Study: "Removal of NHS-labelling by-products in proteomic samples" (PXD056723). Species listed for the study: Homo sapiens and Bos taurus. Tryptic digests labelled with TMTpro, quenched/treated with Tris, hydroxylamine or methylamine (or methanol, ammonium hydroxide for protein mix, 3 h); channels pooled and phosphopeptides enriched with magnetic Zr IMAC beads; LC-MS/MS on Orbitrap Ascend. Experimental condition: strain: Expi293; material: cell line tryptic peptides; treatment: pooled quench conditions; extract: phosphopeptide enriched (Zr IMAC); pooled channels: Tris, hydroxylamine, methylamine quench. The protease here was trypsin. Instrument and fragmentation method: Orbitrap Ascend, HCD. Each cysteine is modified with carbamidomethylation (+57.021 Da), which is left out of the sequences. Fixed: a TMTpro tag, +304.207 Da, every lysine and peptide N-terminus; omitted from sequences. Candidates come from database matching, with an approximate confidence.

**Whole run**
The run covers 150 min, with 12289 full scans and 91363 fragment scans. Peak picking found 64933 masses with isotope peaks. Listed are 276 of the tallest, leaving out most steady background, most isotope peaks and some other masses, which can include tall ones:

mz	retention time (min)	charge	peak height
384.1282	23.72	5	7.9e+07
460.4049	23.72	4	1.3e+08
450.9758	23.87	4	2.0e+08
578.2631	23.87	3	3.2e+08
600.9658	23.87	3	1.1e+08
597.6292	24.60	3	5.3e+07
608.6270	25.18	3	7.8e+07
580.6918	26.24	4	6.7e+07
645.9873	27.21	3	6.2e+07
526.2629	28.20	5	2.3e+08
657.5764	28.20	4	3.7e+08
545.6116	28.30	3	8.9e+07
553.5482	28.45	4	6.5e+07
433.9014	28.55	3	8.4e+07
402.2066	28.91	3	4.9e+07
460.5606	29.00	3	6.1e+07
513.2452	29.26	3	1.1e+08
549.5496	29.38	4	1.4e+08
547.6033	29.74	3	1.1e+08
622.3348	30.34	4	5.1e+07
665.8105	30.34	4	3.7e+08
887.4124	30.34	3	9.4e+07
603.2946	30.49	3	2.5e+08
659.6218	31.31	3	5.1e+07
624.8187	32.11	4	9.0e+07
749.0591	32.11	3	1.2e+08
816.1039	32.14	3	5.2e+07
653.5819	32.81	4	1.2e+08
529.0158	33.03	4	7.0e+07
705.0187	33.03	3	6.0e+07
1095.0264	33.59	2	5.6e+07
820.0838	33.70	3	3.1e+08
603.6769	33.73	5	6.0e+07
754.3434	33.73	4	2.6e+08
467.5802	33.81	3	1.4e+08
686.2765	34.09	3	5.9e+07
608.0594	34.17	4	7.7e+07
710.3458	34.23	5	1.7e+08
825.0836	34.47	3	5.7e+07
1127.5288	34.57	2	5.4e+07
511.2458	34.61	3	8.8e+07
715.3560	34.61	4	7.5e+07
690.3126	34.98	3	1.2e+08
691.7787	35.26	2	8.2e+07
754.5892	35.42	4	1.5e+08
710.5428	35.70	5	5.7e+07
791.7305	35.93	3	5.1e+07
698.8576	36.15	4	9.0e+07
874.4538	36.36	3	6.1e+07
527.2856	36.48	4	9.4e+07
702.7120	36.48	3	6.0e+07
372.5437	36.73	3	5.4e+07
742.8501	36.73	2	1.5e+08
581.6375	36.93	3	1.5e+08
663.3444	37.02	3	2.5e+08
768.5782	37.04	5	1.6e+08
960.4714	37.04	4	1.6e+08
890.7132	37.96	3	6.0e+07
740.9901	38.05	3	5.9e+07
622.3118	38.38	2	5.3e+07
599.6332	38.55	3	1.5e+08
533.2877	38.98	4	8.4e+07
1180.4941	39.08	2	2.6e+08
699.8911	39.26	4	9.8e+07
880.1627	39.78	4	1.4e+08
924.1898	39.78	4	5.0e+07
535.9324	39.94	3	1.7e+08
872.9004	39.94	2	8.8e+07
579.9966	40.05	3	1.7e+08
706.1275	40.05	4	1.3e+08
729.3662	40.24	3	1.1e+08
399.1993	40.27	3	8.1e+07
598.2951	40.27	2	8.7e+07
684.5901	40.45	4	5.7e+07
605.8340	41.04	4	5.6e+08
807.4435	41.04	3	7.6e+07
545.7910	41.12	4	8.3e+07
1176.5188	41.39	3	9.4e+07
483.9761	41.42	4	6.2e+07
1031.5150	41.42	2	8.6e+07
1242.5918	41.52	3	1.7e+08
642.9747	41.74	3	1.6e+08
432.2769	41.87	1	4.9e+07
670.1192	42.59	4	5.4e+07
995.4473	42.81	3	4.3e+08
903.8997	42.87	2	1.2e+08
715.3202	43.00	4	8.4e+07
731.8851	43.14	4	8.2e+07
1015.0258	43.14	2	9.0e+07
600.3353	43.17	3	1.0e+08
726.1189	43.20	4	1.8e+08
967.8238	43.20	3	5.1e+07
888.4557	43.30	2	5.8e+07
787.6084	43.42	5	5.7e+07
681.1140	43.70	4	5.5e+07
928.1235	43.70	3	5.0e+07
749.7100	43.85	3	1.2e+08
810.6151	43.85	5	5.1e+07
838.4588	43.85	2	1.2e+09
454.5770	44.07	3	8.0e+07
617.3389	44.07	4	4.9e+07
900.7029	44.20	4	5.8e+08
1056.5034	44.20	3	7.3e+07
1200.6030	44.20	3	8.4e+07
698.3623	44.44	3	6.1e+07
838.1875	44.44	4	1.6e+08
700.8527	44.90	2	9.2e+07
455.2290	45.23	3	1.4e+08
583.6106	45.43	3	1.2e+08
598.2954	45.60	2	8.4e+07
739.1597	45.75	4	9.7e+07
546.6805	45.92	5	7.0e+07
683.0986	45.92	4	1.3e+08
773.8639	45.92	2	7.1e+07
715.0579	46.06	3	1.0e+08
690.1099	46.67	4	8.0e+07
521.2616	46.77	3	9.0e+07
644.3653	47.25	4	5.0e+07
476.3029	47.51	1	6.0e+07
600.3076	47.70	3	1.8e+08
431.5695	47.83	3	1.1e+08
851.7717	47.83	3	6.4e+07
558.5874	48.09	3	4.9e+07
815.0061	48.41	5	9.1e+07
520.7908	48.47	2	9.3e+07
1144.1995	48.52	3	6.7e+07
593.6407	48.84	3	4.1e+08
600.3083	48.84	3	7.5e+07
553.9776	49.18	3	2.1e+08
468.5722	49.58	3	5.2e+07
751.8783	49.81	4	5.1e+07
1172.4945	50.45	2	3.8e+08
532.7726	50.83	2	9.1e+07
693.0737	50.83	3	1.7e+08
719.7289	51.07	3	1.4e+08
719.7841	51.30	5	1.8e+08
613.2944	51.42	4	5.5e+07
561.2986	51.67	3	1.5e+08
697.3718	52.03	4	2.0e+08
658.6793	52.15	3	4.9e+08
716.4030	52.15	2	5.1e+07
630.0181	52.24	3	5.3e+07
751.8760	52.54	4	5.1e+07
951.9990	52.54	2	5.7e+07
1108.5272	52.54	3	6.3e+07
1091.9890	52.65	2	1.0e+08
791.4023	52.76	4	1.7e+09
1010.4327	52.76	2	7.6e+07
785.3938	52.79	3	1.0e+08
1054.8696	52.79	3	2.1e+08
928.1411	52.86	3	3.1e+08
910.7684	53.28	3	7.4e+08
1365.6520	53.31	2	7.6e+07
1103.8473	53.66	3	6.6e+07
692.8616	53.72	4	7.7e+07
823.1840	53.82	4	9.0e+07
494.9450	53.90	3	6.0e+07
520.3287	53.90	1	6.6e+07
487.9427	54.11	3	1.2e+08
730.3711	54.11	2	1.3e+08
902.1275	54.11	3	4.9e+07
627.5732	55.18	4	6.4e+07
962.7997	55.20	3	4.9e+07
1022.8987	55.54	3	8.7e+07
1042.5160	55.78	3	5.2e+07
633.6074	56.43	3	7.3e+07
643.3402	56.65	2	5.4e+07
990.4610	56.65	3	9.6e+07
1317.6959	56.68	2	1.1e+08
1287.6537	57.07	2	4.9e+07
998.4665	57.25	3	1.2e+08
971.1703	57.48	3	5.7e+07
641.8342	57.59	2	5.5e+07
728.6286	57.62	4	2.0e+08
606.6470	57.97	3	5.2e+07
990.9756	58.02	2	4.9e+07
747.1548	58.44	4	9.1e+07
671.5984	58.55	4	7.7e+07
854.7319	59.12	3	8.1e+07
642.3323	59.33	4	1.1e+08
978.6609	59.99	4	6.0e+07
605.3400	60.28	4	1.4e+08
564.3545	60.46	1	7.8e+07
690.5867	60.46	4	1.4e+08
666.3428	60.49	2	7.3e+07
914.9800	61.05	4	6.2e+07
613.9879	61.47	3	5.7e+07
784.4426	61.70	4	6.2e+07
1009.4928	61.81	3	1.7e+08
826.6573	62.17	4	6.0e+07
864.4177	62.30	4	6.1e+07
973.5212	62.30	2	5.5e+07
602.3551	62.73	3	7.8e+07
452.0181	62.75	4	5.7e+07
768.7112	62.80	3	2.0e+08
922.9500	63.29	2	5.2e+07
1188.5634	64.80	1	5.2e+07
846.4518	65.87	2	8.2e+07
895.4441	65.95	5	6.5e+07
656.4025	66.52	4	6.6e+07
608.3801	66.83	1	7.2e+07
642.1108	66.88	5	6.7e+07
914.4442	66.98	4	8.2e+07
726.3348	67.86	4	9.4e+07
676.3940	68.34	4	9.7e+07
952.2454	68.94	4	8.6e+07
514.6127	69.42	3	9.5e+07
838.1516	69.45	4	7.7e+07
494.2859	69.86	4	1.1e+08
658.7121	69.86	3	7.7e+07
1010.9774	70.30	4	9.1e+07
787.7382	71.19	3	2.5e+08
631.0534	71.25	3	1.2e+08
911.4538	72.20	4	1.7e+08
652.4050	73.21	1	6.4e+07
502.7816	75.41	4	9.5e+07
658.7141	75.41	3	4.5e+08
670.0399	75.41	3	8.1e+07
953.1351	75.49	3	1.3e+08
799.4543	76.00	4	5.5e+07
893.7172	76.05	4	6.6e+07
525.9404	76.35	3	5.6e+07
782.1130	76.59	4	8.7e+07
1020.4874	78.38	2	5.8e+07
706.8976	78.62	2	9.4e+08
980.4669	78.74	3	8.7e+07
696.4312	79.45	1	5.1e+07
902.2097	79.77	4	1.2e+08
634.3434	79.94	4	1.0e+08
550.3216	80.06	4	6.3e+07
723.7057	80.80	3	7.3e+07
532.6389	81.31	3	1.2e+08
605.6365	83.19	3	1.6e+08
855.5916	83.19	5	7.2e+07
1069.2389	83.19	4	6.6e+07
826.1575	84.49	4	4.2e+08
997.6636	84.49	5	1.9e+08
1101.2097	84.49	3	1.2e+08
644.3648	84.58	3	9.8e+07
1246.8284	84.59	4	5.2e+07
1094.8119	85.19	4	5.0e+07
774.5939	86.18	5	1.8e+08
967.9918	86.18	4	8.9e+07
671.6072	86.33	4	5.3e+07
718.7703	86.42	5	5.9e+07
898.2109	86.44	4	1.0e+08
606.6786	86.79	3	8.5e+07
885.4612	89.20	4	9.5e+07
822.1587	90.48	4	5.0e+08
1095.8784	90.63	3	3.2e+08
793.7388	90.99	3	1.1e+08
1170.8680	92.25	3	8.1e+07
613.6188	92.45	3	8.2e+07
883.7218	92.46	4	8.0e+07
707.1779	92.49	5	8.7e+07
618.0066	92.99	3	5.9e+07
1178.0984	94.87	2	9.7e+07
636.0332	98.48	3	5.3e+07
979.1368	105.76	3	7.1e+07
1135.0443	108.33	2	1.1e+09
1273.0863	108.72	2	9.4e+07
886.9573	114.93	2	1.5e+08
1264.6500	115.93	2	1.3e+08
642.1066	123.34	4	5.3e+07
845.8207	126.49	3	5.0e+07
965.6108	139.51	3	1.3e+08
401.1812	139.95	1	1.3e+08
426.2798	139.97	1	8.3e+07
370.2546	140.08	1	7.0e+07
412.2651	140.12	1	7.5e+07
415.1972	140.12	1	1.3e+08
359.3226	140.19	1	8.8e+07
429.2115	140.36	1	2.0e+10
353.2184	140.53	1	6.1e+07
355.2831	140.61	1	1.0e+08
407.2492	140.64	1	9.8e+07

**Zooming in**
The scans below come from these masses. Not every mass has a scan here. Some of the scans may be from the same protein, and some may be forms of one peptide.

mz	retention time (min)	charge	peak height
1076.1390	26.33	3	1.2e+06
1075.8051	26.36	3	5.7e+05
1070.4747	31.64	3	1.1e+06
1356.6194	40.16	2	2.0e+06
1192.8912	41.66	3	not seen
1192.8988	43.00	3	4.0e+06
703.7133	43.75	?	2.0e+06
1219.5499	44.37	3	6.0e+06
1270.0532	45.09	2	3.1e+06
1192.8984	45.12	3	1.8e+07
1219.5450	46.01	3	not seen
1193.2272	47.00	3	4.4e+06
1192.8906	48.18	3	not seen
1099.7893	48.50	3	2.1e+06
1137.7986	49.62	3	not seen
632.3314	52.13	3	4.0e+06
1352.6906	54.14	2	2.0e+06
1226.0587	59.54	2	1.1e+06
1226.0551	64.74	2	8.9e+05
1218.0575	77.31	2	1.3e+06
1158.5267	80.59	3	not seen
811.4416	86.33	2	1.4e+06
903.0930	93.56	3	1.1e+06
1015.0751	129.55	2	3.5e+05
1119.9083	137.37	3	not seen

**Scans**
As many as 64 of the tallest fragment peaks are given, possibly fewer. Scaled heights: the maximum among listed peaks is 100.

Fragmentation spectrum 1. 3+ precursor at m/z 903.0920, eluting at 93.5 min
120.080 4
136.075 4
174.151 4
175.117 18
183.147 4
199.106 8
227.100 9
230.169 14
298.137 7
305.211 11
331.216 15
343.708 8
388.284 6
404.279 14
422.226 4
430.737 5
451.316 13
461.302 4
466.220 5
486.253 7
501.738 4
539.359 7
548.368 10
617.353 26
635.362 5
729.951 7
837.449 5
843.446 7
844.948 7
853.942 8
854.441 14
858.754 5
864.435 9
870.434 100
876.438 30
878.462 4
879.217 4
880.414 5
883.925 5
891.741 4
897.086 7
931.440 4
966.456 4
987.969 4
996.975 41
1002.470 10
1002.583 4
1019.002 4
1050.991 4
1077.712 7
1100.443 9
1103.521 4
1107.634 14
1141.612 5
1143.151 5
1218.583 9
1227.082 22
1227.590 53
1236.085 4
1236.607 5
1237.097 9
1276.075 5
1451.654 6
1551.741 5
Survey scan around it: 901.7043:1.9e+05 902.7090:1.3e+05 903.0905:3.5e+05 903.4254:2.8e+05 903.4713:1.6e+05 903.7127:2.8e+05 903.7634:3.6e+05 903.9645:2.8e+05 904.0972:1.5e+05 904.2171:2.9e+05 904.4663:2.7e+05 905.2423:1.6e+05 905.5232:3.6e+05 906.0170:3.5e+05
Assignments:
- 175.117: y1 +R
- 331.216: y2 +R
- 883.925: y15²⁺
- 996.975: y17²⁺ +PE
- 404.279: b1 +V
- 966.456: y8-NH3
- 1451.654: y12-NH3
- 987.969: y17-H2O²⁺
- 1103.521: y20-H3PO4²⁺
- 617.353: b4-H3PO4
- 843.446: b6-H3PO4
- 1141.612: b9-H3PO4
- 870.434: p-H3PO4³⁺
- 897.086: p-H2O³⁺
- 136.075: immonium Y
- 305.211: intact tag
Peptide: VSGS[+79.9663]PEQAVEENLSSYSLDRR
Chance of being right: 0.85
Also possible: other 0.15

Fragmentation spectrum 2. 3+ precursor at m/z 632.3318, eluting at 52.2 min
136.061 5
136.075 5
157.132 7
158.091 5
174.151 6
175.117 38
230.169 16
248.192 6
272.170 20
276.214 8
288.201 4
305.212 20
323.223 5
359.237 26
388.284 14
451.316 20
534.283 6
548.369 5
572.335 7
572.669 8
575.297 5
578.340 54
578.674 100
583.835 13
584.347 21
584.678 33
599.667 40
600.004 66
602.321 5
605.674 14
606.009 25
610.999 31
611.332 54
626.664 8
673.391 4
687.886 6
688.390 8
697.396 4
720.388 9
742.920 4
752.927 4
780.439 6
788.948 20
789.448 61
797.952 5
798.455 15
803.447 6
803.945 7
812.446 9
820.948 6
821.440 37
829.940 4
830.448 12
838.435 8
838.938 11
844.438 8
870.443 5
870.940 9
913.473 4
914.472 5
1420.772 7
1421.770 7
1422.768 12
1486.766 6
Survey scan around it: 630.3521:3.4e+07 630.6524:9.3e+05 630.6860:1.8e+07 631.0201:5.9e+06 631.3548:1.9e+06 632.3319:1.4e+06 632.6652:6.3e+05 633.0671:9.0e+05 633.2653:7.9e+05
Assignments: no assignments
Peptide: unknown

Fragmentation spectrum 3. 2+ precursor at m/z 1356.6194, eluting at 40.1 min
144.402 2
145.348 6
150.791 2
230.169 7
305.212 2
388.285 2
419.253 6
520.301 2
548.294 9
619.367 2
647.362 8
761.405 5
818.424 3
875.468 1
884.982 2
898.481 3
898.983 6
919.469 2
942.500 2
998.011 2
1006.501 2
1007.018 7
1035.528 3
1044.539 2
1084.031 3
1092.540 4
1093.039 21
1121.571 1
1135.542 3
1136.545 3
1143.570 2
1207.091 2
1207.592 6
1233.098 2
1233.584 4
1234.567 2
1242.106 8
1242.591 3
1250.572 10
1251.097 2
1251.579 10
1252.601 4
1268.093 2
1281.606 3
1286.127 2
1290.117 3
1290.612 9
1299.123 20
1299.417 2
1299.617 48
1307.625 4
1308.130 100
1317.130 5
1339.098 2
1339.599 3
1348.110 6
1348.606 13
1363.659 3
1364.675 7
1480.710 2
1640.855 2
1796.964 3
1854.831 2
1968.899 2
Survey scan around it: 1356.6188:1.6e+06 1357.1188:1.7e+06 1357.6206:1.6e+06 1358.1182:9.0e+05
Assignments:
- 419.253: b1 +N
- 548.294: b2 +E
- 647.362: b3 +V
- 761.405: b4 +N
- 818.424: b5 +G
- 919.469: b6 +T
- 1006.501: b7 +S
- 1135.542: b8 +E
- 1250.572: b9 +D
- 1363.659: b10 +I
- 898.481: b11²⁺ +K
- 1092.540: b15²⁺
- 1207.091: b17²⁺ +TQ
- 1364.675: y10-H3PO4
- 998.011: b13-NH3²⁺
- 1084.031: b15-NH3²⁺
- 520.301: a2
- 619.367: a3
- 1307.625: p-H3PO4²⁺
- 1348.110: p-NH3²⁺
- 305.212: intact tag
- 898.983: b11²⁺ 13C
- 1136.545: b8 13C
- 1207.592: b17²⁺ 13C
- 1251.579: b9 13C
- 1348.606: p-NH3²⁺ 13C
Peptide: NEVNGTSEDIKSEGDTQS[+79.9663]N
Chance of being right: 0.95
Also possible: -

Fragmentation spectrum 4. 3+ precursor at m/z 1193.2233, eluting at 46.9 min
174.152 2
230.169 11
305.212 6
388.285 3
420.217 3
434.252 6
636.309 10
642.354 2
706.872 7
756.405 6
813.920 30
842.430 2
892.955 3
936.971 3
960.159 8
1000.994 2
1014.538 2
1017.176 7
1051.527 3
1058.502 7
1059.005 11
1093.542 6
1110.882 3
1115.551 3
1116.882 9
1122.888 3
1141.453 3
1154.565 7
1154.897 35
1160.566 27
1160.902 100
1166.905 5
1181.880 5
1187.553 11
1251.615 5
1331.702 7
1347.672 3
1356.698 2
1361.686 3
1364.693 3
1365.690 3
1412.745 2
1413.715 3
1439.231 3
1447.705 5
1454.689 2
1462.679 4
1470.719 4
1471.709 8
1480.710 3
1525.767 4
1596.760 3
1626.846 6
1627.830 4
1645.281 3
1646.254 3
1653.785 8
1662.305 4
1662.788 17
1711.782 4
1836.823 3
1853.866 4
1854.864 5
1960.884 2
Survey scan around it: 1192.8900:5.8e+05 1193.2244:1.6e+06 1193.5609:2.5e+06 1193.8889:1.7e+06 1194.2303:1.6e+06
Assignments:
- 1462.679: y10
- 434.252: b1 +E
- 636.309: b3 +SD
- 642.354: b6²⁺ +TKN
- 1412.745: b7 +E
- 706.872: b7²⁺
- 756.405: b8²⁺ +V
- 1626.846: b9 +N[+0.9840]
- 813.920: b9²⁺
- 842.430: b10²⁺ +G
- 892.955: b11²⁺ +T
- 1000.994: b13²⁺ +SE
- 1058.502: b14²⁺ +D
- 1439.231: b18²⁺
- 1251.615: y9-H3PO4
- 1364.693: y10-H3PO4
- 1853.866: y15-H3PO4
- 1365.690: b17-H2O²⁺
- 1160.566: p-H3PO4³⁺
- 1187.553: p-NH3³⁺
- 305.212: intact tag
- 1059.005: b14²⁺ 13C
- 1160.902: p-H3PO4³⁺ 13C
- 1854.864: y15-H3PO4 13C
Peptide: ESDTKNEVN[+0.9840]GTSEDIKSEGDT[+79.9663]QSN
Chance of being right: 0.90
Also possible: -

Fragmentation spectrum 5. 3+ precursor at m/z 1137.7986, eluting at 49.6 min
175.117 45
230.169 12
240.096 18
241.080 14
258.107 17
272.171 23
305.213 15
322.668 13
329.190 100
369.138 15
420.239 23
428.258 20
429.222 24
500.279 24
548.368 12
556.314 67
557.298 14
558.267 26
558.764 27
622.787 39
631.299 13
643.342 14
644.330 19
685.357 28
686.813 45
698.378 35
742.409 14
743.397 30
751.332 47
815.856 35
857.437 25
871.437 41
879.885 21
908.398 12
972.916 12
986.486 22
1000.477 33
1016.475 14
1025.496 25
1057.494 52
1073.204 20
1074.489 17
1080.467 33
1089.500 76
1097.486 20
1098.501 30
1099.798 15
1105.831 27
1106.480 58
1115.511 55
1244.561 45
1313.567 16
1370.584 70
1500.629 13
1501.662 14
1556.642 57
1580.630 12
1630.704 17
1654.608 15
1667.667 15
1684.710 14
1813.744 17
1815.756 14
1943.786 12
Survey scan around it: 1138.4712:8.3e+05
Assignments:
- 175.117: y1 +R
- 272.171: y2 +P
- 329.190: y3 +G
- 428.258: y4 +V
- 685.357: y6 +EQ
- 871.437: y7 +W
- 1000.477: y8 +E
- 1115.511: y9 +D
- 558.267: y9²⁺
- 1244.561: y10 +E
- 622.787: y10²⁺
- 1654.608: y14
- 556.314: b2 +NH
- 643.342: b3 +S
- 742.409: b4 +V
- 1097.486: y9-H2O
- 1313.567: y11-H3PO4
- 1370.584: y12-H3PO4
- 1556.642: y14-H3PO4
- 1684.710: y15-H3PO4
- 1813.744: y16-H3PO4
- 240.096: internal EQ-H2O
- 258.107: internal EQ
- 305.213: intact tag
- 558.764: y9²⁺ 13C
Peptide: NHSVNEEEQEEQGEGS[+79.9663]EDEWEQVGPR
Chance of being right: 0.98
Also possible: -

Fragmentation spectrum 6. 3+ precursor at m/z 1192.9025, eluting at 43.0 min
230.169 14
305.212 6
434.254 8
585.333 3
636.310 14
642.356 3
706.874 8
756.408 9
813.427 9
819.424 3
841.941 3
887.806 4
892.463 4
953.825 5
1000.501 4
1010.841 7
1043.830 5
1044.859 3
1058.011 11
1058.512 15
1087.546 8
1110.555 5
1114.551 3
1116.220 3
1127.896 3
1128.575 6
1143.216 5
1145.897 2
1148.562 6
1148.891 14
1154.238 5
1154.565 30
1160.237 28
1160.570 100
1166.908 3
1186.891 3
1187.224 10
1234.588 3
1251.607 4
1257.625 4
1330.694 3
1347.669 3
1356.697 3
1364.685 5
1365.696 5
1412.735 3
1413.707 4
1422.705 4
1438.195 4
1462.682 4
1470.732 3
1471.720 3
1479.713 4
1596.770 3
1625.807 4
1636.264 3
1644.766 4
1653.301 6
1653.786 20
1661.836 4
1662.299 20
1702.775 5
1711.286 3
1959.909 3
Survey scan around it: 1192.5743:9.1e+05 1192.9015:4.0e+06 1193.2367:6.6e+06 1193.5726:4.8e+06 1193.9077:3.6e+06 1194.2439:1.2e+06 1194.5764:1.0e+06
Against scan 4, this peptide measures about 0.96 Da lighter. The peaks in common include scan 4's b1, b3, b6²⁺, b7, b7²⁺, b8²⁺ and y10. Shifted by that mass, divided by the ion's charge: scan 4's b9²⁺ to 813.427, b10²⁺ to 841.941, b11²⁺ to 892.463, b13²⁺ to 1000.501, b14²⁺ to 1058.011.
Assignments:
- 1462.682: y10
- 434.254: b1 +E
- 636.310: b3 +SD
- 585.333: b5²⁺ +TK
- 642.356: b6²⁺ +N
- 1412.735: b7 +E
- 706.874: b7²⁺
- 756.408: b8²⁺ +V
- 813.427: b9²⁺ +N
- 841.941: b10²⁺ +G
- 892.463: b11²⁺ +T
- 1000.501: b13²⁺ +SE
- 1058.011: b14²⁺ +D
- 1114.551: b15²⁺ +I
- 1330.694: b16²⁺ +K
- 1251.607: y9-H3PO4
- 1364.685: y10-H3PO4
- 1479.713: y11-H3PO4
- 1365.696: b17-NH3²⁺
- 1160.237: p-H3PO4³⁺
- 1186.891: p-H2O³⁺
- 1187.224: p-NH3³⁺
- 305.212: intact tag
- 1058.512: b14²⁺ 13C
- 1160.570: p-H3PO4³⁺ 13C
Peptide: ESDTKNEVNGTSEDIKSEGDTQS[+79.9663]N
Chance of being right: 0.60
Also possible: ESDTKNEVNGTSEDIKS[+79.9663]EGDTQSN 0.20; ESDTKNEVNGTSEDIKSEGDT[+79.9663]QSN 0.20
Too few site-determining ions to place the modification firmly.

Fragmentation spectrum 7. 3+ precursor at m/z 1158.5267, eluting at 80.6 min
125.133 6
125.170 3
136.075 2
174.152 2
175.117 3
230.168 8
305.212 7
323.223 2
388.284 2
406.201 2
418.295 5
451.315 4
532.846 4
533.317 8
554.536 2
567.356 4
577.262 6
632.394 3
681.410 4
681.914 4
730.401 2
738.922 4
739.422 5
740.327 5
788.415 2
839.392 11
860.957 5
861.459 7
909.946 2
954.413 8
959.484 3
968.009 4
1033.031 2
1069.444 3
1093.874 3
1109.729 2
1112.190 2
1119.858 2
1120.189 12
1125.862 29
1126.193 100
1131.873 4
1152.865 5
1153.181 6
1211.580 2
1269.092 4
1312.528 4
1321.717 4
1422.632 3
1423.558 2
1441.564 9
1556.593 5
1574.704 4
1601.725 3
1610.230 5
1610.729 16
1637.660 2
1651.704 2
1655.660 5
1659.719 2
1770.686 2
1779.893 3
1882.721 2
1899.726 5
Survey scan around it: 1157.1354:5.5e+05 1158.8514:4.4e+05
Assignments:
- 175.117: y1 +R
- 406.201: y4 +SSG
- 577.262: y6 +GN
- 740.327: y7 +Y
- 839.392: y8 +V
- 954.413: y9 +D
- 1069.444: y10 +D
- 1312.528: y12 +NE
- 1441.564: y13 +E
- 1556.593: y14 +D
- 1655.660: y15 +V
- 1770.686: y16 +D
- 1899.726: y17 +E
- 418.295: b1 +L
- 533.317: b2 +D
- 632.394: b3 +V
- 532.846: b4²⁺ +K
- 730.401: b7²⁺ +S[+79.9663]ID
- 909.946: b10²⁺ +DED
- 959.484: b11²⁺ +V
- 1423.558: y13-H2O
- 1637.660: y15-H2O
- 567.356: b5-H3PO4²⁺
- 681.410: b7-H3PO4²⁺
- 738.922: b8-H3PO4²⁺
- 860.957: b10-H3PO4²⁺
- 968.009: b12-H3PO4²⁺
- 1211.580: b16-H3PO4²⁺
- 1269.092: b17-H3PO4²⁺
- 1125.862: p-H3PO4³⁺
- 136.075: immonium Y
- 305.212: intact tag
- 681.914: b7-H3PO4²⁺ 13C
- 739.422: b8-H3PO4²⁺ 13C
- 861.459: b10-H3PO4²⁺ 13C
- 1126.193: p-H3PO4³⁺ 13C
Peptide: LDVKS[+79.9663]IDDEDVDENEDDVYGNSSGR
Chance of being right: 0.99
Also possible: -

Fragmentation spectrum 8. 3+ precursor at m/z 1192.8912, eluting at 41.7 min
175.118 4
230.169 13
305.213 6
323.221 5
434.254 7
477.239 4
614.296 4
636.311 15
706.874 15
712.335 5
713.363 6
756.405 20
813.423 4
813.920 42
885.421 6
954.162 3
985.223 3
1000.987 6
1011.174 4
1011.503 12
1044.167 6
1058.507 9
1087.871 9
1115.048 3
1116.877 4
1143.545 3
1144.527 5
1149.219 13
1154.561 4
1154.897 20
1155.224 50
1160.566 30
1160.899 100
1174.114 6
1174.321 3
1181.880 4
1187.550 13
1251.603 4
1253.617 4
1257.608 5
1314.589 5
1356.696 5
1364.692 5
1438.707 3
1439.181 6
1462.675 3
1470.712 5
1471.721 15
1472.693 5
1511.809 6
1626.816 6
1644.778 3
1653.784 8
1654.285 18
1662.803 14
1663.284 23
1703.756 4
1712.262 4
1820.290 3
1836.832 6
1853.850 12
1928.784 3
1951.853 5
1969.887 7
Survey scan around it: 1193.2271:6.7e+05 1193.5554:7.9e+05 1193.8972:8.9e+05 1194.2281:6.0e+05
Compared with scan 4, the neutral mass is about 1.00 Da lighter. Recurring here: that scan's b1, b3, b7²⁺, b8²⁺ and y10. Moved by the same mass, divided by the ion's charge: that scan's b9²⁺ to 813.423.
Assignments:
- 1462.675: y10
- 1951.853: y15
- 434.254: b1 +E
- 636.311: b3 +SD
- 706.874: b7²⁺
- 1511.809: b8 +V
- 756.405: b8²⁺
- 813.423: b9²⁺ +N
- 1251.603: y9-H3PO4
- 1364.692: y10-H3PO4
- 1853.850: y15-H3PO4
- 305.213: intact tag
Peptide: ESDTKNEVNGTSEDIKSEGDTQS[+79.9663]N
Chance of being right: 0.60
Also possible: ESDTKNEVNGTSEDIKSEGDT[+79.9663]QSN 0.15; ESDTKNEVNGTSEDIKS[+79.9663]EGDTQSN 0.15
Too few site-determining ions to place the modification firmly.

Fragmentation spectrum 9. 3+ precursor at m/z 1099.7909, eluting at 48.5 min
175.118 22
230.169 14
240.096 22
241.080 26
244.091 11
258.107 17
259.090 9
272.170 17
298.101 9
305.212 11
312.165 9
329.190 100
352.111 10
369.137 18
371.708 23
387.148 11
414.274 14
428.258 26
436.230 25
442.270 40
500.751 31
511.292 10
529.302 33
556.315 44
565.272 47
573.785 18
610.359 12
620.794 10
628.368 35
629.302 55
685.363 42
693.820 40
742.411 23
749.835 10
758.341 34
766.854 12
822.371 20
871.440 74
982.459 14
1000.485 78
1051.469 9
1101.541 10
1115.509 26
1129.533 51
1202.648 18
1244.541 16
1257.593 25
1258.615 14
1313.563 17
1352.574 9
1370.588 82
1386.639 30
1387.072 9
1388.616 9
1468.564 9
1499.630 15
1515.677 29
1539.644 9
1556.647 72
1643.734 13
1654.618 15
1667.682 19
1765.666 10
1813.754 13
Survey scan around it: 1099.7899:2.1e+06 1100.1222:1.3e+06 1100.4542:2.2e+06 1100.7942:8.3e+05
Relative to scan 5, the neutral mass is about 114.02 Da lighter. The peaks in common include scan 5's y2, y3, y4, y6, y7, y9, y10 and y14.
Assignments:
- 175.118: y1 +R
- 272.170: y2 +P
- 329.190: y3 +G
- 428.258: y4 +V
- 556.315: y5 +Q
- 685.363: y6 +E
- 871.440: y7 +W
- 1115.509: y9 +DE
- 1244.541: y10 +E
- 1468.564: y12 +GS[+79.9663]
- 1654.618: y14 +GE
- 442.270: b1 +H
- 529.302: b2 +S
- 628.368: b3 +V
- 742.411: b4 +N
- 371.708: b4²⁺
- 436.230: b5²⁺ +E
- 1000.485: b6 +E
- 500.751: b6²⁺
- 1129.533: b7 +E
- 565.272: b7²⁺
- 1257.593: b8 +Q
- 629.302: b8²⁺
- 1386.639: b9 +E
- 693.820: b9²⁺
- 1515.677: b10 +E
- 758.341: b10²⁺
- 1643.734: b11 +Q
- 822.371: b11²⁺
- 312.165: y3-NH3
- 982.459: y8-H2O
- 1313.563: y11-H3PO4
- 1370.588: y12-H3PO4
- 1499.630: y13-H3PO4
- 1556.647: y14-H3PO4
- 1765.666: y15-NH3
- 1813.754: y16-H3PO4
- 511.292: b2-H2O
- 610.359: b3-H2O
- 749.835: b10-NH3²⁺
- 414.274: a1
- 1101.541: a7
- 240.096: internal EQ-H2O
- 241.080: internal EE-H2O
- 244.091: internal NE
- 258.107: internal EQ
- 259.090: internal EE
- 369.137: internal EEQ-H2O
- 387.148: internal EEQ
- 305.212: intact tag
Peptide: HSVNEEEQEEQGEGS[+79.9663]EDEWEQVGPR
Chance of being right: 0.99
Also possible: -

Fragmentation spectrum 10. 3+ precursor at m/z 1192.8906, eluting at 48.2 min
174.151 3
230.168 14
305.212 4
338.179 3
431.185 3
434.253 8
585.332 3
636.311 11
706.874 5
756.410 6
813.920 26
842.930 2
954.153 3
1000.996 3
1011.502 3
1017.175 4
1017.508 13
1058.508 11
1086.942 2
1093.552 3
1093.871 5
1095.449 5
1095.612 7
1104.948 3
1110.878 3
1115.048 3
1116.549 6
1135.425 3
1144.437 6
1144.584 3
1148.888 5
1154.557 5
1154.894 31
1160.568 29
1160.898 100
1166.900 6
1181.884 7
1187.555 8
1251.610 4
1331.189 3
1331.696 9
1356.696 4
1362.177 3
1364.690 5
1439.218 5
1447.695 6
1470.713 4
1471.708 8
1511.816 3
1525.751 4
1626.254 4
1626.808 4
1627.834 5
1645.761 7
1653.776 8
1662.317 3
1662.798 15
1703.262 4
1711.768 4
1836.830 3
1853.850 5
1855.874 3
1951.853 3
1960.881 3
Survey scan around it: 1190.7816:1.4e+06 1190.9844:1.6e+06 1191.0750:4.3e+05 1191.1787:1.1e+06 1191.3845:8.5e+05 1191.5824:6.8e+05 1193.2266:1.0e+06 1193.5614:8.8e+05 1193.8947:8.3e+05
Compared with scan 4, this peptide measures about 1.00 Da lighter. Recurring here: scan 4's b1, b3, b7²⁺ and b8²⁺.
Assignments:
- 1951.853: y15
- 434.253: b1 +E
- 636.311: b3 +SD
- 585.332: b5²⁺ +TK
- 706.874: b7²⁺ +NE
- 1511.816: b8 +V
- 756.410: b8²⁺
- 431.185: y4-H3PO4
- 1251.610: y9-H3PO4
- 1364.690: y10-H3PO4
- 1853.850: y15-H3PO4
- 305.212: intact tag
Peptide: ESDTKNEVNGTSEDIKSEGDTQS[+79.9663]N
Chance of being right: 0.60
Also possible: ESDTKNEVNGTSEDIKSEGDT[+79.9663]QSN 0.15; ESDTKNEVNGTSEDIKS[+79.9663]EGDTQSN 0.15
Too few site-determining ions to place the modification firmly.

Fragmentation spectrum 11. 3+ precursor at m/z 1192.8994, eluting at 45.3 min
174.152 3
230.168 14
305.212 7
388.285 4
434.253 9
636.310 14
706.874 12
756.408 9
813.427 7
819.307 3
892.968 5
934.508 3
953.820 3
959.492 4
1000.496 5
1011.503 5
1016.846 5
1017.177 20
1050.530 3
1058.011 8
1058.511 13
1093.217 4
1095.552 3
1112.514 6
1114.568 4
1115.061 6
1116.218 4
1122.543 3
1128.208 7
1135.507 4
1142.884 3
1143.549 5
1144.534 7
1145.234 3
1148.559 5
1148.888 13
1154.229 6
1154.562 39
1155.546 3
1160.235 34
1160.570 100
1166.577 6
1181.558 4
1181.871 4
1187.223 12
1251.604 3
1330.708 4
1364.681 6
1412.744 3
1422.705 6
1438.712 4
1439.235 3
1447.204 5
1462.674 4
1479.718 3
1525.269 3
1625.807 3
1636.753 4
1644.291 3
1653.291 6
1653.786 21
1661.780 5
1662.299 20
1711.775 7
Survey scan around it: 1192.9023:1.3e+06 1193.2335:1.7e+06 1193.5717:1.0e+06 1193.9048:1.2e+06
Compared with scan 4, the neutral mass is about 0.97 Da lighter. Shared peaks include that scan's b1, b3, b7, b7²⁺, b8²⁺ and y10. Shifted by that mass, divided by the ion's charge: that scan's b9²⁺ to 813.427, b13²⁺ to 1000.496, b14²⁺ to 1058.011.
Assignments:
- 1462.674: y10
- 434.253: b1 +E
- 636.310: b3 +SD
- 1412.744: b7
- 706.874: b7²⁺
- 756.408: b8²⁺ +V
- 813.427: b9²⁺ +N
- 1000.496: b13²⁺
- 1058.011: b14²⁺ +D
- 1330.708: b16²⁺ +IK
- 819.307: y8-H3PO4
- 1251.604: y9-H3PO4
- 1364.681: y10-H3PO4
- 1479.718: y11-H3PO4
- 1160.235: p-H3PO4³⁺
- 1187.223: p-NH3³⁺
- 305.212: intact tag
- 1058.511: b14²⁺ 13C
- 1160.570: p-H3PO4³⁺ 13C
Peptide: ESDTKNEVNGTSEDIKSEGDTQS[+79.9663]N
Chance of being right: 0.55
Also possible: ESDTKNEVNGTSEDIKS[+79.9663]EGDTQSN 0.15; ESDTKNEVNGTSEDIKSEGDT[+79.9663]QSN 0.15
Too few site-determining ions to place the modification firmly.

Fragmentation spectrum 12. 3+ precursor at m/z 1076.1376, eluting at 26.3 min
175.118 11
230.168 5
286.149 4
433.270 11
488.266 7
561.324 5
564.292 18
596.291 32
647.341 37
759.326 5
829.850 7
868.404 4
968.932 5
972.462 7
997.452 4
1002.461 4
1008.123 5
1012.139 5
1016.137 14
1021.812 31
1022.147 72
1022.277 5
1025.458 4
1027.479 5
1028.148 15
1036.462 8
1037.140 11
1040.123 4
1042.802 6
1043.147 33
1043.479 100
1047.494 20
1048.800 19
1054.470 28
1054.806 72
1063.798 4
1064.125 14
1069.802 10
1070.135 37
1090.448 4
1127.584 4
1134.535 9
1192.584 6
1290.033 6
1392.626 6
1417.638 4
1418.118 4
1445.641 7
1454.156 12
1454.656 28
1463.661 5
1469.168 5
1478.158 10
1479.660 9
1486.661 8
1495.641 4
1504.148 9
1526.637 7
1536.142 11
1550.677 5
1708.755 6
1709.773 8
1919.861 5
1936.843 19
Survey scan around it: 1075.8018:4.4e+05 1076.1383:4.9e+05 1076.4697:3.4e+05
Assignments:
- 175.118: y1 +R
- 647.341: y6
- 1047.494: y10
- 1134.535: y11 +S
- 1392.626: y14 +GSN
- 1479.660: y15 +S
- 1550.677: y16 +A
- 1708.755: y18 +GT
- 1936.843: y20 +PM
- 968.932: y20²⁺
- 433.270: b1 +Q
- 561.324: b2 +Q
- 488.266: b6²⁺
- 759.326: b10²⁺
- 1290.033: b22²⁺
- 286.149: y2-NH3
- 596.291: b8-H3PO4²⁺
- 829.850: b12-NH3²⁺
- 868.404: b14-H3PO4²⁺
- 997.452: b17-H3PO4²⁺
- 1043.147: p-H3PO4³⁺
- 1054.470: p-CH4SO³⁺
- 1069.802: p-H2O³⁺
- 1070.135: p-NH3³⁺
- 1043.479: p-H3PO4³⁺ 13C
- 1054.806: p-CH4SO³⁺ 13C
- 1709.773: y18 13C
Peptide: QQNSGRM[+15.9949]S[+79.9663]PMGTASGSNSPTSDSASVQR at M+1
Chance of being right: 0.85
Also possible: other 0.15

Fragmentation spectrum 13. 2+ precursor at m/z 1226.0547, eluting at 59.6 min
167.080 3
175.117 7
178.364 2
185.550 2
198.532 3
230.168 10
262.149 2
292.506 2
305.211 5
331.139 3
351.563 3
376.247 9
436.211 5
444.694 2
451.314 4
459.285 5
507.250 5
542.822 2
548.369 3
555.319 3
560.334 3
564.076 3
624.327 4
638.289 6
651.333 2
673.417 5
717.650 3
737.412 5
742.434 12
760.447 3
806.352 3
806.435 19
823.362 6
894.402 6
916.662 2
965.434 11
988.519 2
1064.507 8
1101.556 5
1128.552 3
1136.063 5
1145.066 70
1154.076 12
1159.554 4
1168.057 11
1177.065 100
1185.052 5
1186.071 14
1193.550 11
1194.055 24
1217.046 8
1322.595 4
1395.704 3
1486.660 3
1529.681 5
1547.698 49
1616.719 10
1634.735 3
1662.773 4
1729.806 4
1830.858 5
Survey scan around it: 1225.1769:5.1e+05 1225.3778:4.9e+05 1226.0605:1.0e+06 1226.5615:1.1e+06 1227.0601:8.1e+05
Assignments:
- 175.117: y1 +R
- 262.149: y2 +S
- 436.211: y4 +SS
- 507.250: y5 +A
- 638.289: y6 +M
- 823.362: y8 +GQ
- 894.402: y9 +A
- 965.434: y10 +A
- 1064.507: y11 +V
- 1193.550: y12 +E
- 1322.595: y13 +E
- 1547.698: y15 +PQ
- 376.247: b1 +A
- 624.327: b3 +M[+15.9949]T
- 737.412: b4 +L
- 1486.660: b10
- 806.352: y8-NH3
- 1529.681: y15-H2O
- 1616.719: y16-H3PO4
- 1729.806: y17-H3PO4
- 1830.858: y18-H3PO4
- 459.285: b2-CH4SO
- 560.334: b3-CH4SO
- 673.417: b4-CH4SO
- 806.435: b5-H3PO4
- 1177.065: p-H3PO4²⁺
- 1194.055: p-CH4SO²⁺
- 1217.046: p-H2O²⁺
- 331.139: internal QMA
- 305.211: intact tag
Peptide: AM[+15.9949]TLS[+79.9663]PQEEVAAGQMASSSR
Chance of being right: 0.99
Also possible: -

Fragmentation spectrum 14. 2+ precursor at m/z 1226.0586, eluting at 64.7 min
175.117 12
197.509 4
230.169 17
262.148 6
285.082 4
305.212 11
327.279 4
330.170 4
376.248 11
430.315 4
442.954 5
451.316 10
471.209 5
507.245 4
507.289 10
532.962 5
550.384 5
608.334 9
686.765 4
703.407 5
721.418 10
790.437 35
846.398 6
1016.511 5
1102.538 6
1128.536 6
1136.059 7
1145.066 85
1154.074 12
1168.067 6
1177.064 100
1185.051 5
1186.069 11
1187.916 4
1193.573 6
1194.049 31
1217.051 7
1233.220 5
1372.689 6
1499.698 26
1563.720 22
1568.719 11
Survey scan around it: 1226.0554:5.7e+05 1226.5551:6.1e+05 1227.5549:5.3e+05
The same precursor as scan 13, but 5 min later. A modification may sit on another residue here, which would move the fragments between the two sites. Recurring here: that scan's b1, y1, y2 and y5.
Assignments:
- 175.117: y1 +R
- 262.148: y2 +S
- 507.245: y5 +ASS
- 376.248: b1 +A
- 507.289: b2 +M
- 608.334: b3 +T
- 721.418: b4 +L
- 846.398: y9-CH4SO
- 1499.698: y15-CH4SO
- 703.407: b4-H2O
- 790.437: b5-H3PO4
- 1372.689: b10-H3PO4
- 1177.064: p-H3PO4²⁺
- 1194.049: p-CH4SO²⁺
- 1217.051: p-H2O²⁺
- 305.212: intact tag
Peptide: AMTLS[+79.9663]PQEEVAAGQM[+15.9949]ASSSR
Chance of being right: 0.90
Also possible: -

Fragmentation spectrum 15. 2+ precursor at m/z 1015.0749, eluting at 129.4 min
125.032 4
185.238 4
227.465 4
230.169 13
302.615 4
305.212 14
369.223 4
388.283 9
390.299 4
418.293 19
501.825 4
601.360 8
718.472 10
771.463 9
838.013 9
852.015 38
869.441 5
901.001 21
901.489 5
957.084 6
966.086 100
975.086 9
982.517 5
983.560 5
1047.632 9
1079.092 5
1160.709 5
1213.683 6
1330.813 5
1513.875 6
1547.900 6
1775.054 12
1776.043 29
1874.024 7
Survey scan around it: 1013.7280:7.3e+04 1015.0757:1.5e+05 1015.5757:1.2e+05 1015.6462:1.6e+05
Assignments:
- 718.472: y4
- 1047.632: y7 +SLE
- 1160.709: y8 +I
- 1330.813: y10 +AV
- 418.293: b1 +L
- 869.441: b6
- 982.517: b7 +I
- 901.001: b12²⁺
- 1513.875: y13-H3PO4
- 601.360: b4-H3PO4
- 771.463: b6-H3PO4
- 852.015: b12-H3PO4²⁺
- 390.299: a1
- 966.086: p-H3PO4²⁺
- 305.212: intact tag
Peptide: LGGS[+79.9663]AVISLEGKPL
Chance of being right: 0.90
Also possible: -

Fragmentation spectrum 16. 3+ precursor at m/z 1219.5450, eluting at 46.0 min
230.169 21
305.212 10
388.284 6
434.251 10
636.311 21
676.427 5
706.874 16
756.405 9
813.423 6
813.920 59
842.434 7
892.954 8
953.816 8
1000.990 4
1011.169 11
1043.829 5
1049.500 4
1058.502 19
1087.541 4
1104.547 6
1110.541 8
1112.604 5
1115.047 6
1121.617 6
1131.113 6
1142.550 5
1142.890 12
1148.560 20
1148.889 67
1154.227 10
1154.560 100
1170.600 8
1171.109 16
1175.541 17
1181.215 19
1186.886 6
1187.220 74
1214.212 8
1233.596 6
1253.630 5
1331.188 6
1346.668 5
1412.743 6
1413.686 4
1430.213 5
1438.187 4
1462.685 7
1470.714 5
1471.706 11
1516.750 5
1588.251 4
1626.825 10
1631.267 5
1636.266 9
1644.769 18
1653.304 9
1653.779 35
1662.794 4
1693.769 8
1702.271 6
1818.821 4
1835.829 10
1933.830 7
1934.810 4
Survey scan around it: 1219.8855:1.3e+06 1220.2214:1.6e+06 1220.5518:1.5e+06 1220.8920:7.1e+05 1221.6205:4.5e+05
Assignments:
- 1462.685: y10
- 434.251: b1 +E
- 636.311: b3 +SD
- 1412.743: b7
- 706.874: b7²⁺
- 756.405: b8²⁺ +V
- 813.423: b9²⁺ +N
- 1154.560: b15²⁺
- 1933.830: y15-H3PO4
- 1186.886: p-H3PO4³⁺
- 305.212: intact tag
Peptide: ESDTKNEVNGTS[+79.9663]EDIKSEGDTQS[+79.9663]N
Chance of being right: 0.25
Also possible: ESDTKNEVNGTSEDIKS[+79.9663]EGDTQS[+79.9663]N 0.20; ESDTKNEVNGT[+79.9663]SEDIKSEGDTQS[+79.9663]N 0.10; ESDTKNEVNGTSEDIKSEGDT[+79.9663]QS[+79.9663]N 0.10; other 0.35
Too few site-determining ions to place the modification firmly.

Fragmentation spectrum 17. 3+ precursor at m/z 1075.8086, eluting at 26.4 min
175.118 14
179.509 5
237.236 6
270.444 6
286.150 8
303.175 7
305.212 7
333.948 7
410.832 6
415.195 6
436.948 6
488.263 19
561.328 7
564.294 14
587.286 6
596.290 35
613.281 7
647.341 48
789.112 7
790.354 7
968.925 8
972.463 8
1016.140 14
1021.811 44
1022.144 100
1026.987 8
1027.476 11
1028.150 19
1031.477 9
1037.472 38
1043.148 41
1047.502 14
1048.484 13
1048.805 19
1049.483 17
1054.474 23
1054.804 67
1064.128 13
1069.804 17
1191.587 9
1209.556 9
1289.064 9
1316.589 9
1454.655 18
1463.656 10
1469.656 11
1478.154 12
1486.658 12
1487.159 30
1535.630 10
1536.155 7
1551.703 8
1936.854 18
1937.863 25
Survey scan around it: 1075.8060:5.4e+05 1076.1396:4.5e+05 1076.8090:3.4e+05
Assignments:
- 175.118: y1 +R
- 303.175: y2 +Q
- 647.341: y6
- 1047.502: y10
- 1936.854: y20
- 968.925: y20²⁺
- 561.328: b2 +QQ
- 488.263: b6²⁺
- 286.150: y2-NH3
- 1191.587: b8-H3PO4
- 596.290: b8-H3PO4²⁺
- 1043.148: p-H3PO4³⁺
- 1054.474: p-CH4SO³⁺
- 1069.804: p-H2O³⁺
- 305.212: intact tag
- 1054.804: p-CH4SO³⁺ 13C
- 1937.863: y20 13C
Peptide: QQNSGRM[+15.9949]S[+79.9663]PMGTASGSNSPTSDSASVQR
Chance of being right: 0.85
Also possible: other 0.15

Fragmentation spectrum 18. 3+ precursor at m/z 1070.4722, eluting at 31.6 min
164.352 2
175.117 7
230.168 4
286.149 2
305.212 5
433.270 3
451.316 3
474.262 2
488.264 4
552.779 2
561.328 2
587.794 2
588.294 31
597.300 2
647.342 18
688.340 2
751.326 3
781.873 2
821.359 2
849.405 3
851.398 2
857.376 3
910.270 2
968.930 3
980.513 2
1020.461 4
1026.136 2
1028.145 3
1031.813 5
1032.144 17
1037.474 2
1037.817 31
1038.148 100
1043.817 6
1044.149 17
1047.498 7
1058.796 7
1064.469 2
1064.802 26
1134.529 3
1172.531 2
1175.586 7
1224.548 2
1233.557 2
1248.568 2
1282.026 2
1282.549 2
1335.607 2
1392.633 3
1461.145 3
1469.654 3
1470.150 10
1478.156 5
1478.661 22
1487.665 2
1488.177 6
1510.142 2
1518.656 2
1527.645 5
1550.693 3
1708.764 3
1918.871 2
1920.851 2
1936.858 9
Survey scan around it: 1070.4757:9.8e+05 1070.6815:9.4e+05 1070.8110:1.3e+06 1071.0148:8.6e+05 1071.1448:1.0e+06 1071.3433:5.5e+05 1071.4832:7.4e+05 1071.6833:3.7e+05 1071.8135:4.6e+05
Compared with scan 17, the neutral mass is about 16.01 Da lighter. Recurring here: scan 17's b2, b6²⁺, y1, y6, y10, y20 and y20²⁺.
Assignments:
- 175.117: y1 +R
- 647.342: y6
- 849.405: y8 +SD
- 1047.498: y10 +PT
- 1134.529: y11 +S
- 1248.568: y12 +N
- 1335.607: y13 +S
- 1392.633: y14 +G
- 1550.693: y16 +AS
- 1708.764: y18 +GT
- 1936.858: y20 +PM
- 968.930: y20²⁺
- 433.270: b1 +Q
- 561.328: b2 +Q
- 488.264: b6²⁺
- 751.326: b10²⁺
- 1282.026: b22²⁺
- 286.149: y2-NH3
- 1175.586: b8-H3PO4
- 588.294: b8-H3PO4²⁺
- 821.359: b12-H2O²⁺
- 857.376: b13-NH3²⁺
- 1037.817: p-H3PO4³⁺
- 1064.469: p-H2O³⁺
- 1064.802: p-NH3³⁺
- 305.212: intact tag
- 1038.148: p-H3PO4³⁺ 13C
Peptide: QQNSGRMS[+79.9663]PMGTASGSNSPTSDSASVQR
Chance of being right: 0.95
Also possible: -

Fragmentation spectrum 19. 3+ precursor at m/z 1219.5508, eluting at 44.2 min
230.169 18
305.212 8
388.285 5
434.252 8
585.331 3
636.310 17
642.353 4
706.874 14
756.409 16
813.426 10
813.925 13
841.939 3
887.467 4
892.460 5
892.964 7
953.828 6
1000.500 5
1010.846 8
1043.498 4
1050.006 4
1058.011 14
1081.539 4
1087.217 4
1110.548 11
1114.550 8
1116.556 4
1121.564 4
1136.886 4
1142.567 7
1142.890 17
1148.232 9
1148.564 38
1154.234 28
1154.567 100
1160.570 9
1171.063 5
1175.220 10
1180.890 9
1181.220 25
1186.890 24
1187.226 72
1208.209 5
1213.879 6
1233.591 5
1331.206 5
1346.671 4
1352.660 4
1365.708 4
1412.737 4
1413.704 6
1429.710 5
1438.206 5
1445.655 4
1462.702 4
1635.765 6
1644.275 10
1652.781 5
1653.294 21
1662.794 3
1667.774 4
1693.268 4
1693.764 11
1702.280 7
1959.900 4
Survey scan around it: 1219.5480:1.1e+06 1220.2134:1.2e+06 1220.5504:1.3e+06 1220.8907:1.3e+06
Against scan 4, this peptide measures about 78.98 Da heavier. The peaks in common include that scan's b1, b3, b6²⁺, b7, b7²⁺ and b8²⁺.
Assignments:
- 434.252: b1 +E
- 636.310: b3 +SD
- 585.331: b5²⁺ +TK
- 642.353: b6²⁺ +N
- 1412.737: b7 +E
- 706.874: b7²⁺
- 756.409: b8²⁺ +V
- 813.426: b9²⁺ +N
- 841.939: b10²⁺ +G
- 892.460: b11²⁺ +T
- 1000.500: b13²⁺ +SE
- 1058.011: b14²⁺ +D
- 1114.550: b15²⁺ +I
- 1186.890: p-H3PO4³⁺
- 1213.879: p-NH3³⁺
- 305.212: intact tag
- 813.925: b9²⁺ 13C
- 892.964: b11²⁺ 13C
- 1187.226: p-H3PO4³⁺ 13C
Peptide: ESDTKNEVNGTSEDIKS[+79.9663]EGDTQS[+79.9663]N
Chance of being right: 0.60
Also possible: ESDTKNEVNGTSEDIKSEGDT[+79.9663]QS[+79.9663]N 0.20; ESDTKNEVNGTSEDIKS[+79.9663]EGDT[+79.9663]QSN 0.15
Too few site-determining ions to place the modification firmly.

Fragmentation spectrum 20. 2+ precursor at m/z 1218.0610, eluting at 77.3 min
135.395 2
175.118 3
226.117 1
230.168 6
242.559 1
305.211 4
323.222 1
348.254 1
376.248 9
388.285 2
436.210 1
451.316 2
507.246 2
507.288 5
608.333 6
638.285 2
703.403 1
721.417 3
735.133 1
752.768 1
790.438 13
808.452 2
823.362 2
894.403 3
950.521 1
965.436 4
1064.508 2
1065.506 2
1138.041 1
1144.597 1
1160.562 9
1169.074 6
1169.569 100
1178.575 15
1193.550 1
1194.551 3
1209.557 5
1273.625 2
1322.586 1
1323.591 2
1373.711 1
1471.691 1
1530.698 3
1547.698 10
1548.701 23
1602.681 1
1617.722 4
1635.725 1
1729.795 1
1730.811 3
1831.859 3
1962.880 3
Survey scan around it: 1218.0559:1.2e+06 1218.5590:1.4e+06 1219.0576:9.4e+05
Against scan 13, this peptide measures about 15.99 Da lighter. Shared peaks include that scan's y6, y8, y9, y10, y11, y12, y13 and y15. Moved by the same mass: scan 13's b3 to 608.333, b4 to 721.417.
Assignments:
- 175.118: y1 +R
- 436.210: y4 +SSS
- 507.246: y5 +A
- 638.285: y6 +M
- 823.362: y8 +GQ
- 894.403: y9 +A
- 965.436: y10 +A
- 1064.508: y11 +V
- 1193.550: y12 +E
- 1322.586: y13 +E
- 1547.698: y15 +PQ
- 376.248: b1 +A
- 507.288: b2 +M
- 608.333: b3 +T
- 721.417: b4 +L
- 1729.795: y17-H3PO4
- 703.403: b4-H2O
- 790.438: b5-H3PO4
- 1144.597: b8-H3PO4
- 1273.625: b9-H3PO4
- 348.254: a1
- 1169.074: p-H3PO4²⁺
- 305.211: intact tag
- 1065.506: y11 13C
- 1323.591: y13 13C
Peptide: AMTLS[+79.9663]PQEEVAAGQMASSSR
Chance of being right: 0.99
Also possible: -

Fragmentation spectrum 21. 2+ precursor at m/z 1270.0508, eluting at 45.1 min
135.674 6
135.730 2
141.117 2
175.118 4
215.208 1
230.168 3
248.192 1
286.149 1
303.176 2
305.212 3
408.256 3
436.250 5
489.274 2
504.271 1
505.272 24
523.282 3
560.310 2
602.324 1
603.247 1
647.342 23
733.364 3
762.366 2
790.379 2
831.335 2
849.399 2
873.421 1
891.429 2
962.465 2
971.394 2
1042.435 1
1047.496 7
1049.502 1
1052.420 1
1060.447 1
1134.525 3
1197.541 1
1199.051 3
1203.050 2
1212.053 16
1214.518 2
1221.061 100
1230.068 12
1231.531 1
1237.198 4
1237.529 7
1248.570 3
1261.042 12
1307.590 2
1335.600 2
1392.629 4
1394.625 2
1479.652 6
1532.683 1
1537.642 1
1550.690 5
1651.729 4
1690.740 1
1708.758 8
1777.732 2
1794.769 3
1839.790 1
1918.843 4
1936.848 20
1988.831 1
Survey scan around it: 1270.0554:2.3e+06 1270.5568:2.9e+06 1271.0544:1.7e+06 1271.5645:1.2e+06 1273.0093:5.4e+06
Against scan 18, this peptide measures about 670.31 Da lighter. Shared peaks include scan 18's y10, y11, y12, y13, y14, y16, y18 and y20.
Assignments:
- 175.118: y1 +R
- 303.176: y2 +Q
- 489.274: y4 +SV
- 560.310: y5 +A
- 647.342: y6 +S
- 762.366: y7 +D
- 849.399: y8 +S
- 1047.496: y10 +PT
- 1134.525: y11 +S
- 1248.570: y12 +N
- 1335.600: y13 +S
- 1392.629: y14 +G
- 1479.652: y15 +S
- 1550.690: y16 +A
- 1651.729: y17 +T
- 1708.758: y18 +G
- 1839.790: y19 +M
- 1936.848: y20 +P
- 1052.420: y21²⁺ +S[+79.9663]
- 436.250: b1 +M
- 603.247: b2 +S[+79.9663]
- 831.335: b4 +PM
- 1060.447: b7 +GTA
- 1777.732: b15
- 286.149: y2-NH3
- 1231.531: y12-NH3
- 1532.683: y16-H2O
- 1690.740: y18-H2O
- 1918.843: y20-H2O
- 505.272: b2-H3PO4
- 602.324: b3-H3PO4
- 733.364: b4-H3PO4
- 790.379: b5-H3PO4
- 891.429: b6-H3PO4
- 971.394: b6-H2O
- 962.465: b7-H3PO4
- 1042.435: b7-H2O
- 1049.502: b8-H3PO4
- 1307.590: b11-H3PO4
- 1394.625: b12-H3PO4
- 1794.769: b16-H3PO4
- 408.256: a1
- 1221.061: p-H3PO4²⁺
- 1261.042: p-H2O²⁺
- 305.212: intact tag
Peptide: MS[+79.9663]PMGTASGSNSPTSDSASVQR
Chance of being right: 0.99
Also possible: -

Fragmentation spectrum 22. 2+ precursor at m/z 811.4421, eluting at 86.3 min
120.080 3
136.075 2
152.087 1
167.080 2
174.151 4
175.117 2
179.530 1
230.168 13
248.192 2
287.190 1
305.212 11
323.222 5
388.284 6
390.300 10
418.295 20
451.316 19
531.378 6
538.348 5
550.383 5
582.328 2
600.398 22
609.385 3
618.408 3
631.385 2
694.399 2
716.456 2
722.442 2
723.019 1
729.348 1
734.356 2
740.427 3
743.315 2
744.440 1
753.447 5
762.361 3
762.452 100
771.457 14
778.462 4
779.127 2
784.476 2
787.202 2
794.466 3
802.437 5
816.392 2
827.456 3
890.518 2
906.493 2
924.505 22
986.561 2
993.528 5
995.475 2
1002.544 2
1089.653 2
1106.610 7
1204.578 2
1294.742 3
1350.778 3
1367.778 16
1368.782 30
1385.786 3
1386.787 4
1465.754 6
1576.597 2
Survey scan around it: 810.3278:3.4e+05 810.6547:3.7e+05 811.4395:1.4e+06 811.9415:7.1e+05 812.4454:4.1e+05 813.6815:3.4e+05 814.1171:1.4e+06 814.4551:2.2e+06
Assignments:
- 451.316: y1 +K
- 538.348: y2 +S
- 609.385: y3 +A
- 740.427: y4 +M
- 827.456: y5 +S
- 924.505: y6 +P
- 1204.578: y8 +LS[+79.9663]
- 418.295: b1 +I
- 531.378: b2 +L
- 906.493: y6-H2O
- 993.528: y7-H3PO4
- 1106.610: y8-H3PO4
- 600.398: b3-H3PO4
- 784.476: b5-H3PO4
- 986.561: b7-H3PO4
- 390.300: a1
- 762.452: p-H3PO4²⁺
- 802.437: p-H2O²⁺
- 305.212: intact tag
Peptide: ILS[+79.9663]PSMASK
Chance of being right: 0.99
Also possible: -

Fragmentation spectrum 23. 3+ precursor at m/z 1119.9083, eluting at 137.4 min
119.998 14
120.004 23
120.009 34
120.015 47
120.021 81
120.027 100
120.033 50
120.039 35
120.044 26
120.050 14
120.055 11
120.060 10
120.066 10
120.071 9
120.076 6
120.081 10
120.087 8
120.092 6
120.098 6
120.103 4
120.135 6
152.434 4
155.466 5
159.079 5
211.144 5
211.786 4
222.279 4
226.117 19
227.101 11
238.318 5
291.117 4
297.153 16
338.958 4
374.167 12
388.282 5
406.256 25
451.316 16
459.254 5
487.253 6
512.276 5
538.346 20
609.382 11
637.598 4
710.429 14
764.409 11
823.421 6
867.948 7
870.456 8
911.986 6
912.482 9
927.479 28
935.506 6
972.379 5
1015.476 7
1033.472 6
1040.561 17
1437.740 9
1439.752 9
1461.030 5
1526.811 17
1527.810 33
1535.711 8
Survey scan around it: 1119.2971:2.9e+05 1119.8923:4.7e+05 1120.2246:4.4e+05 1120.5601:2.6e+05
Assignments:
- 451.316: y1 +K
- 538.346: y2 +S
- 609.382: y3 +A
- 710.429: y4 +T
- 870.456: y5 +C
- 927.479: y6 +G
- 1040.561: y7 +L
- 1526.811: y11
- 911.986: y14²⁺ +PQA
- 406.256: b1 +T
- 1033.472: b6
- 1535.711: b11
- 512.276: y7-NH3²⁺
- 935.506: b6-H3PO4
- 1015.476: b6-H2O
- 1437.740: b11-H3PO4
- 297.153: internal PQA
- 374.167: internal PEF
- 487.253: internal PEFI
- 120.081: immonium F
- 912.482: y14²⁺ 13C
Peptide: TPS[+79.9663]YSISSTLNPQAPEFILGCTASK
Chance of being right: 0.55
Also possible: TPSYS[+79.9663]ISSTLNPQAPEFILGCTASK 0.25; other 0.20
Too few site-determining ions to place the modification firmly.

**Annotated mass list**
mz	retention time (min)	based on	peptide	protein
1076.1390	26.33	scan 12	QQNSGRM[+15.9949]S[+79.9663]PMGTASGSNSPTSDSASVQR at M+1	ZFAND5
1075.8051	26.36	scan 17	QQNSGRM[+15.9949]S[+79.9663]PMGTASGSNSPTSDSASVQR	ZFAND5
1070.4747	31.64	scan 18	QQNSGRMS[+79.9663]PMGTASGSNSPTSDSASVQR	ZFAND5
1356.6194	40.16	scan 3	NEVNGTSEDIKSEGDTQS[+79.9663]N	LUC7L3
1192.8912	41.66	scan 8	ESDTKNEVNGTSEDIKSEGDTQS[+79.9663]N (site uncertain)	LUC7L3
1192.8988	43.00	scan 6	ESDTKNEVNGTSEDIKSEGDTQS[+79.9663]N (site uncertain)	LUC7L3
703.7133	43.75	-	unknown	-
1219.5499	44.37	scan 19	ESDTKNEVNGTSEDIKS[+79.9663]EGDTQS[+79.9663]N (site uncertain)	LUC7L3
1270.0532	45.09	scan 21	MS[+79.9663]PMGTASGSNSPTSDSASVQR	ZFAND5
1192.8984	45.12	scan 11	ESDTKNEVNGTSEDIKSEGDTQS[+79.9663]N (site uncertain)	LUC7L3
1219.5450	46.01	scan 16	ESDTKNEVNGTS[+79.9663]EDIKSEGDTQS[+79.9663]N (only a guess)	LUC7L3, if the peptide is right
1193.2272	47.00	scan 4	ESDTKNEVN[+0.9840]GTSEDIKSEGDT[+79.9663]QSN	LUC7L3
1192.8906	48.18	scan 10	ESDTKNEVNGTSEDIKSEGDTQS[+79.9663]N (site uncertain)	LUC7L3
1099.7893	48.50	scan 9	HSVNEEEQEEQGEGS[+79.9663]EDEWEQVGPR	USP10
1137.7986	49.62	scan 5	NHSVNEEEQEEQGEGS[+79.9663]EDEWEQVGPR	USP10
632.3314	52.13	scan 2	unknown	-
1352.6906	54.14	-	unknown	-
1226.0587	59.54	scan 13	AM[+15.9949]TLS[+79.9663]PQEEVAAGQMASSSR	TACC3
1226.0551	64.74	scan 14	AMTLS[+79.9663]PQEEVAAGQM[+15.9949]ASSSR	TACC3
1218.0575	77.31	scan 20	AMTLS[+79.9663]PQEEVAAGQMASSSR	TACC3
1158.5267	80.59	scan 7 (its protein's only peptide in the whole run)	LDVKS[+79.9663]IDDEDVDENEDDVYGNSSGR	SNX29P2 (or a close relative) (rests on one peptide)
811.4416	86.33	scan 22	ILS[+79.9663]PSMASK	TACC3
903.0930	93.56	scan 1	VSGS[+79.9663]PEQAVEENLSSYSLDRR	TACC3
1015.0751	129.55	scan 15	LGGS[+79.9663]AVISLEGKPL	CFL1
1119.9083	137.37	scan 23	TPS[+79.9663]YSISSTLNPQAPEFILGCTASK (uncertain)	USP10, if the peptide is right

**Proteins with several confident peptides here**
- Scans 1, 13, 14, 20 and 22: 3 peptides of Transforming acidic coiled-coil-containing protein 3 (TACC3, Q9Y6A5). These scans cover residues 69-77, 174-194 and 313-332 of its 838 residues.
- Scans 3, 4, 6, 8, 10, 11 and 19: 2 peptides of Luc7-like protein 3 (LUC7L3, O95232). These scans cover residues 409-432 of its 432 residues. Scan 16 may belong here too.
- Scans 5 and 9: 2 peptides of Ubiquitin carboxyl-terminal hydrolase 10 (USP10, Q14694). These scans cover residues 561-586 of its 798 residues. Scan 23 may belong here too.
- Scans 12, 17, 18 and 21: 2 peptides of AN1-type zinc finger protein 5 (ZFAND5, O76080). These scans cover residues 41-68 of its 213 residues.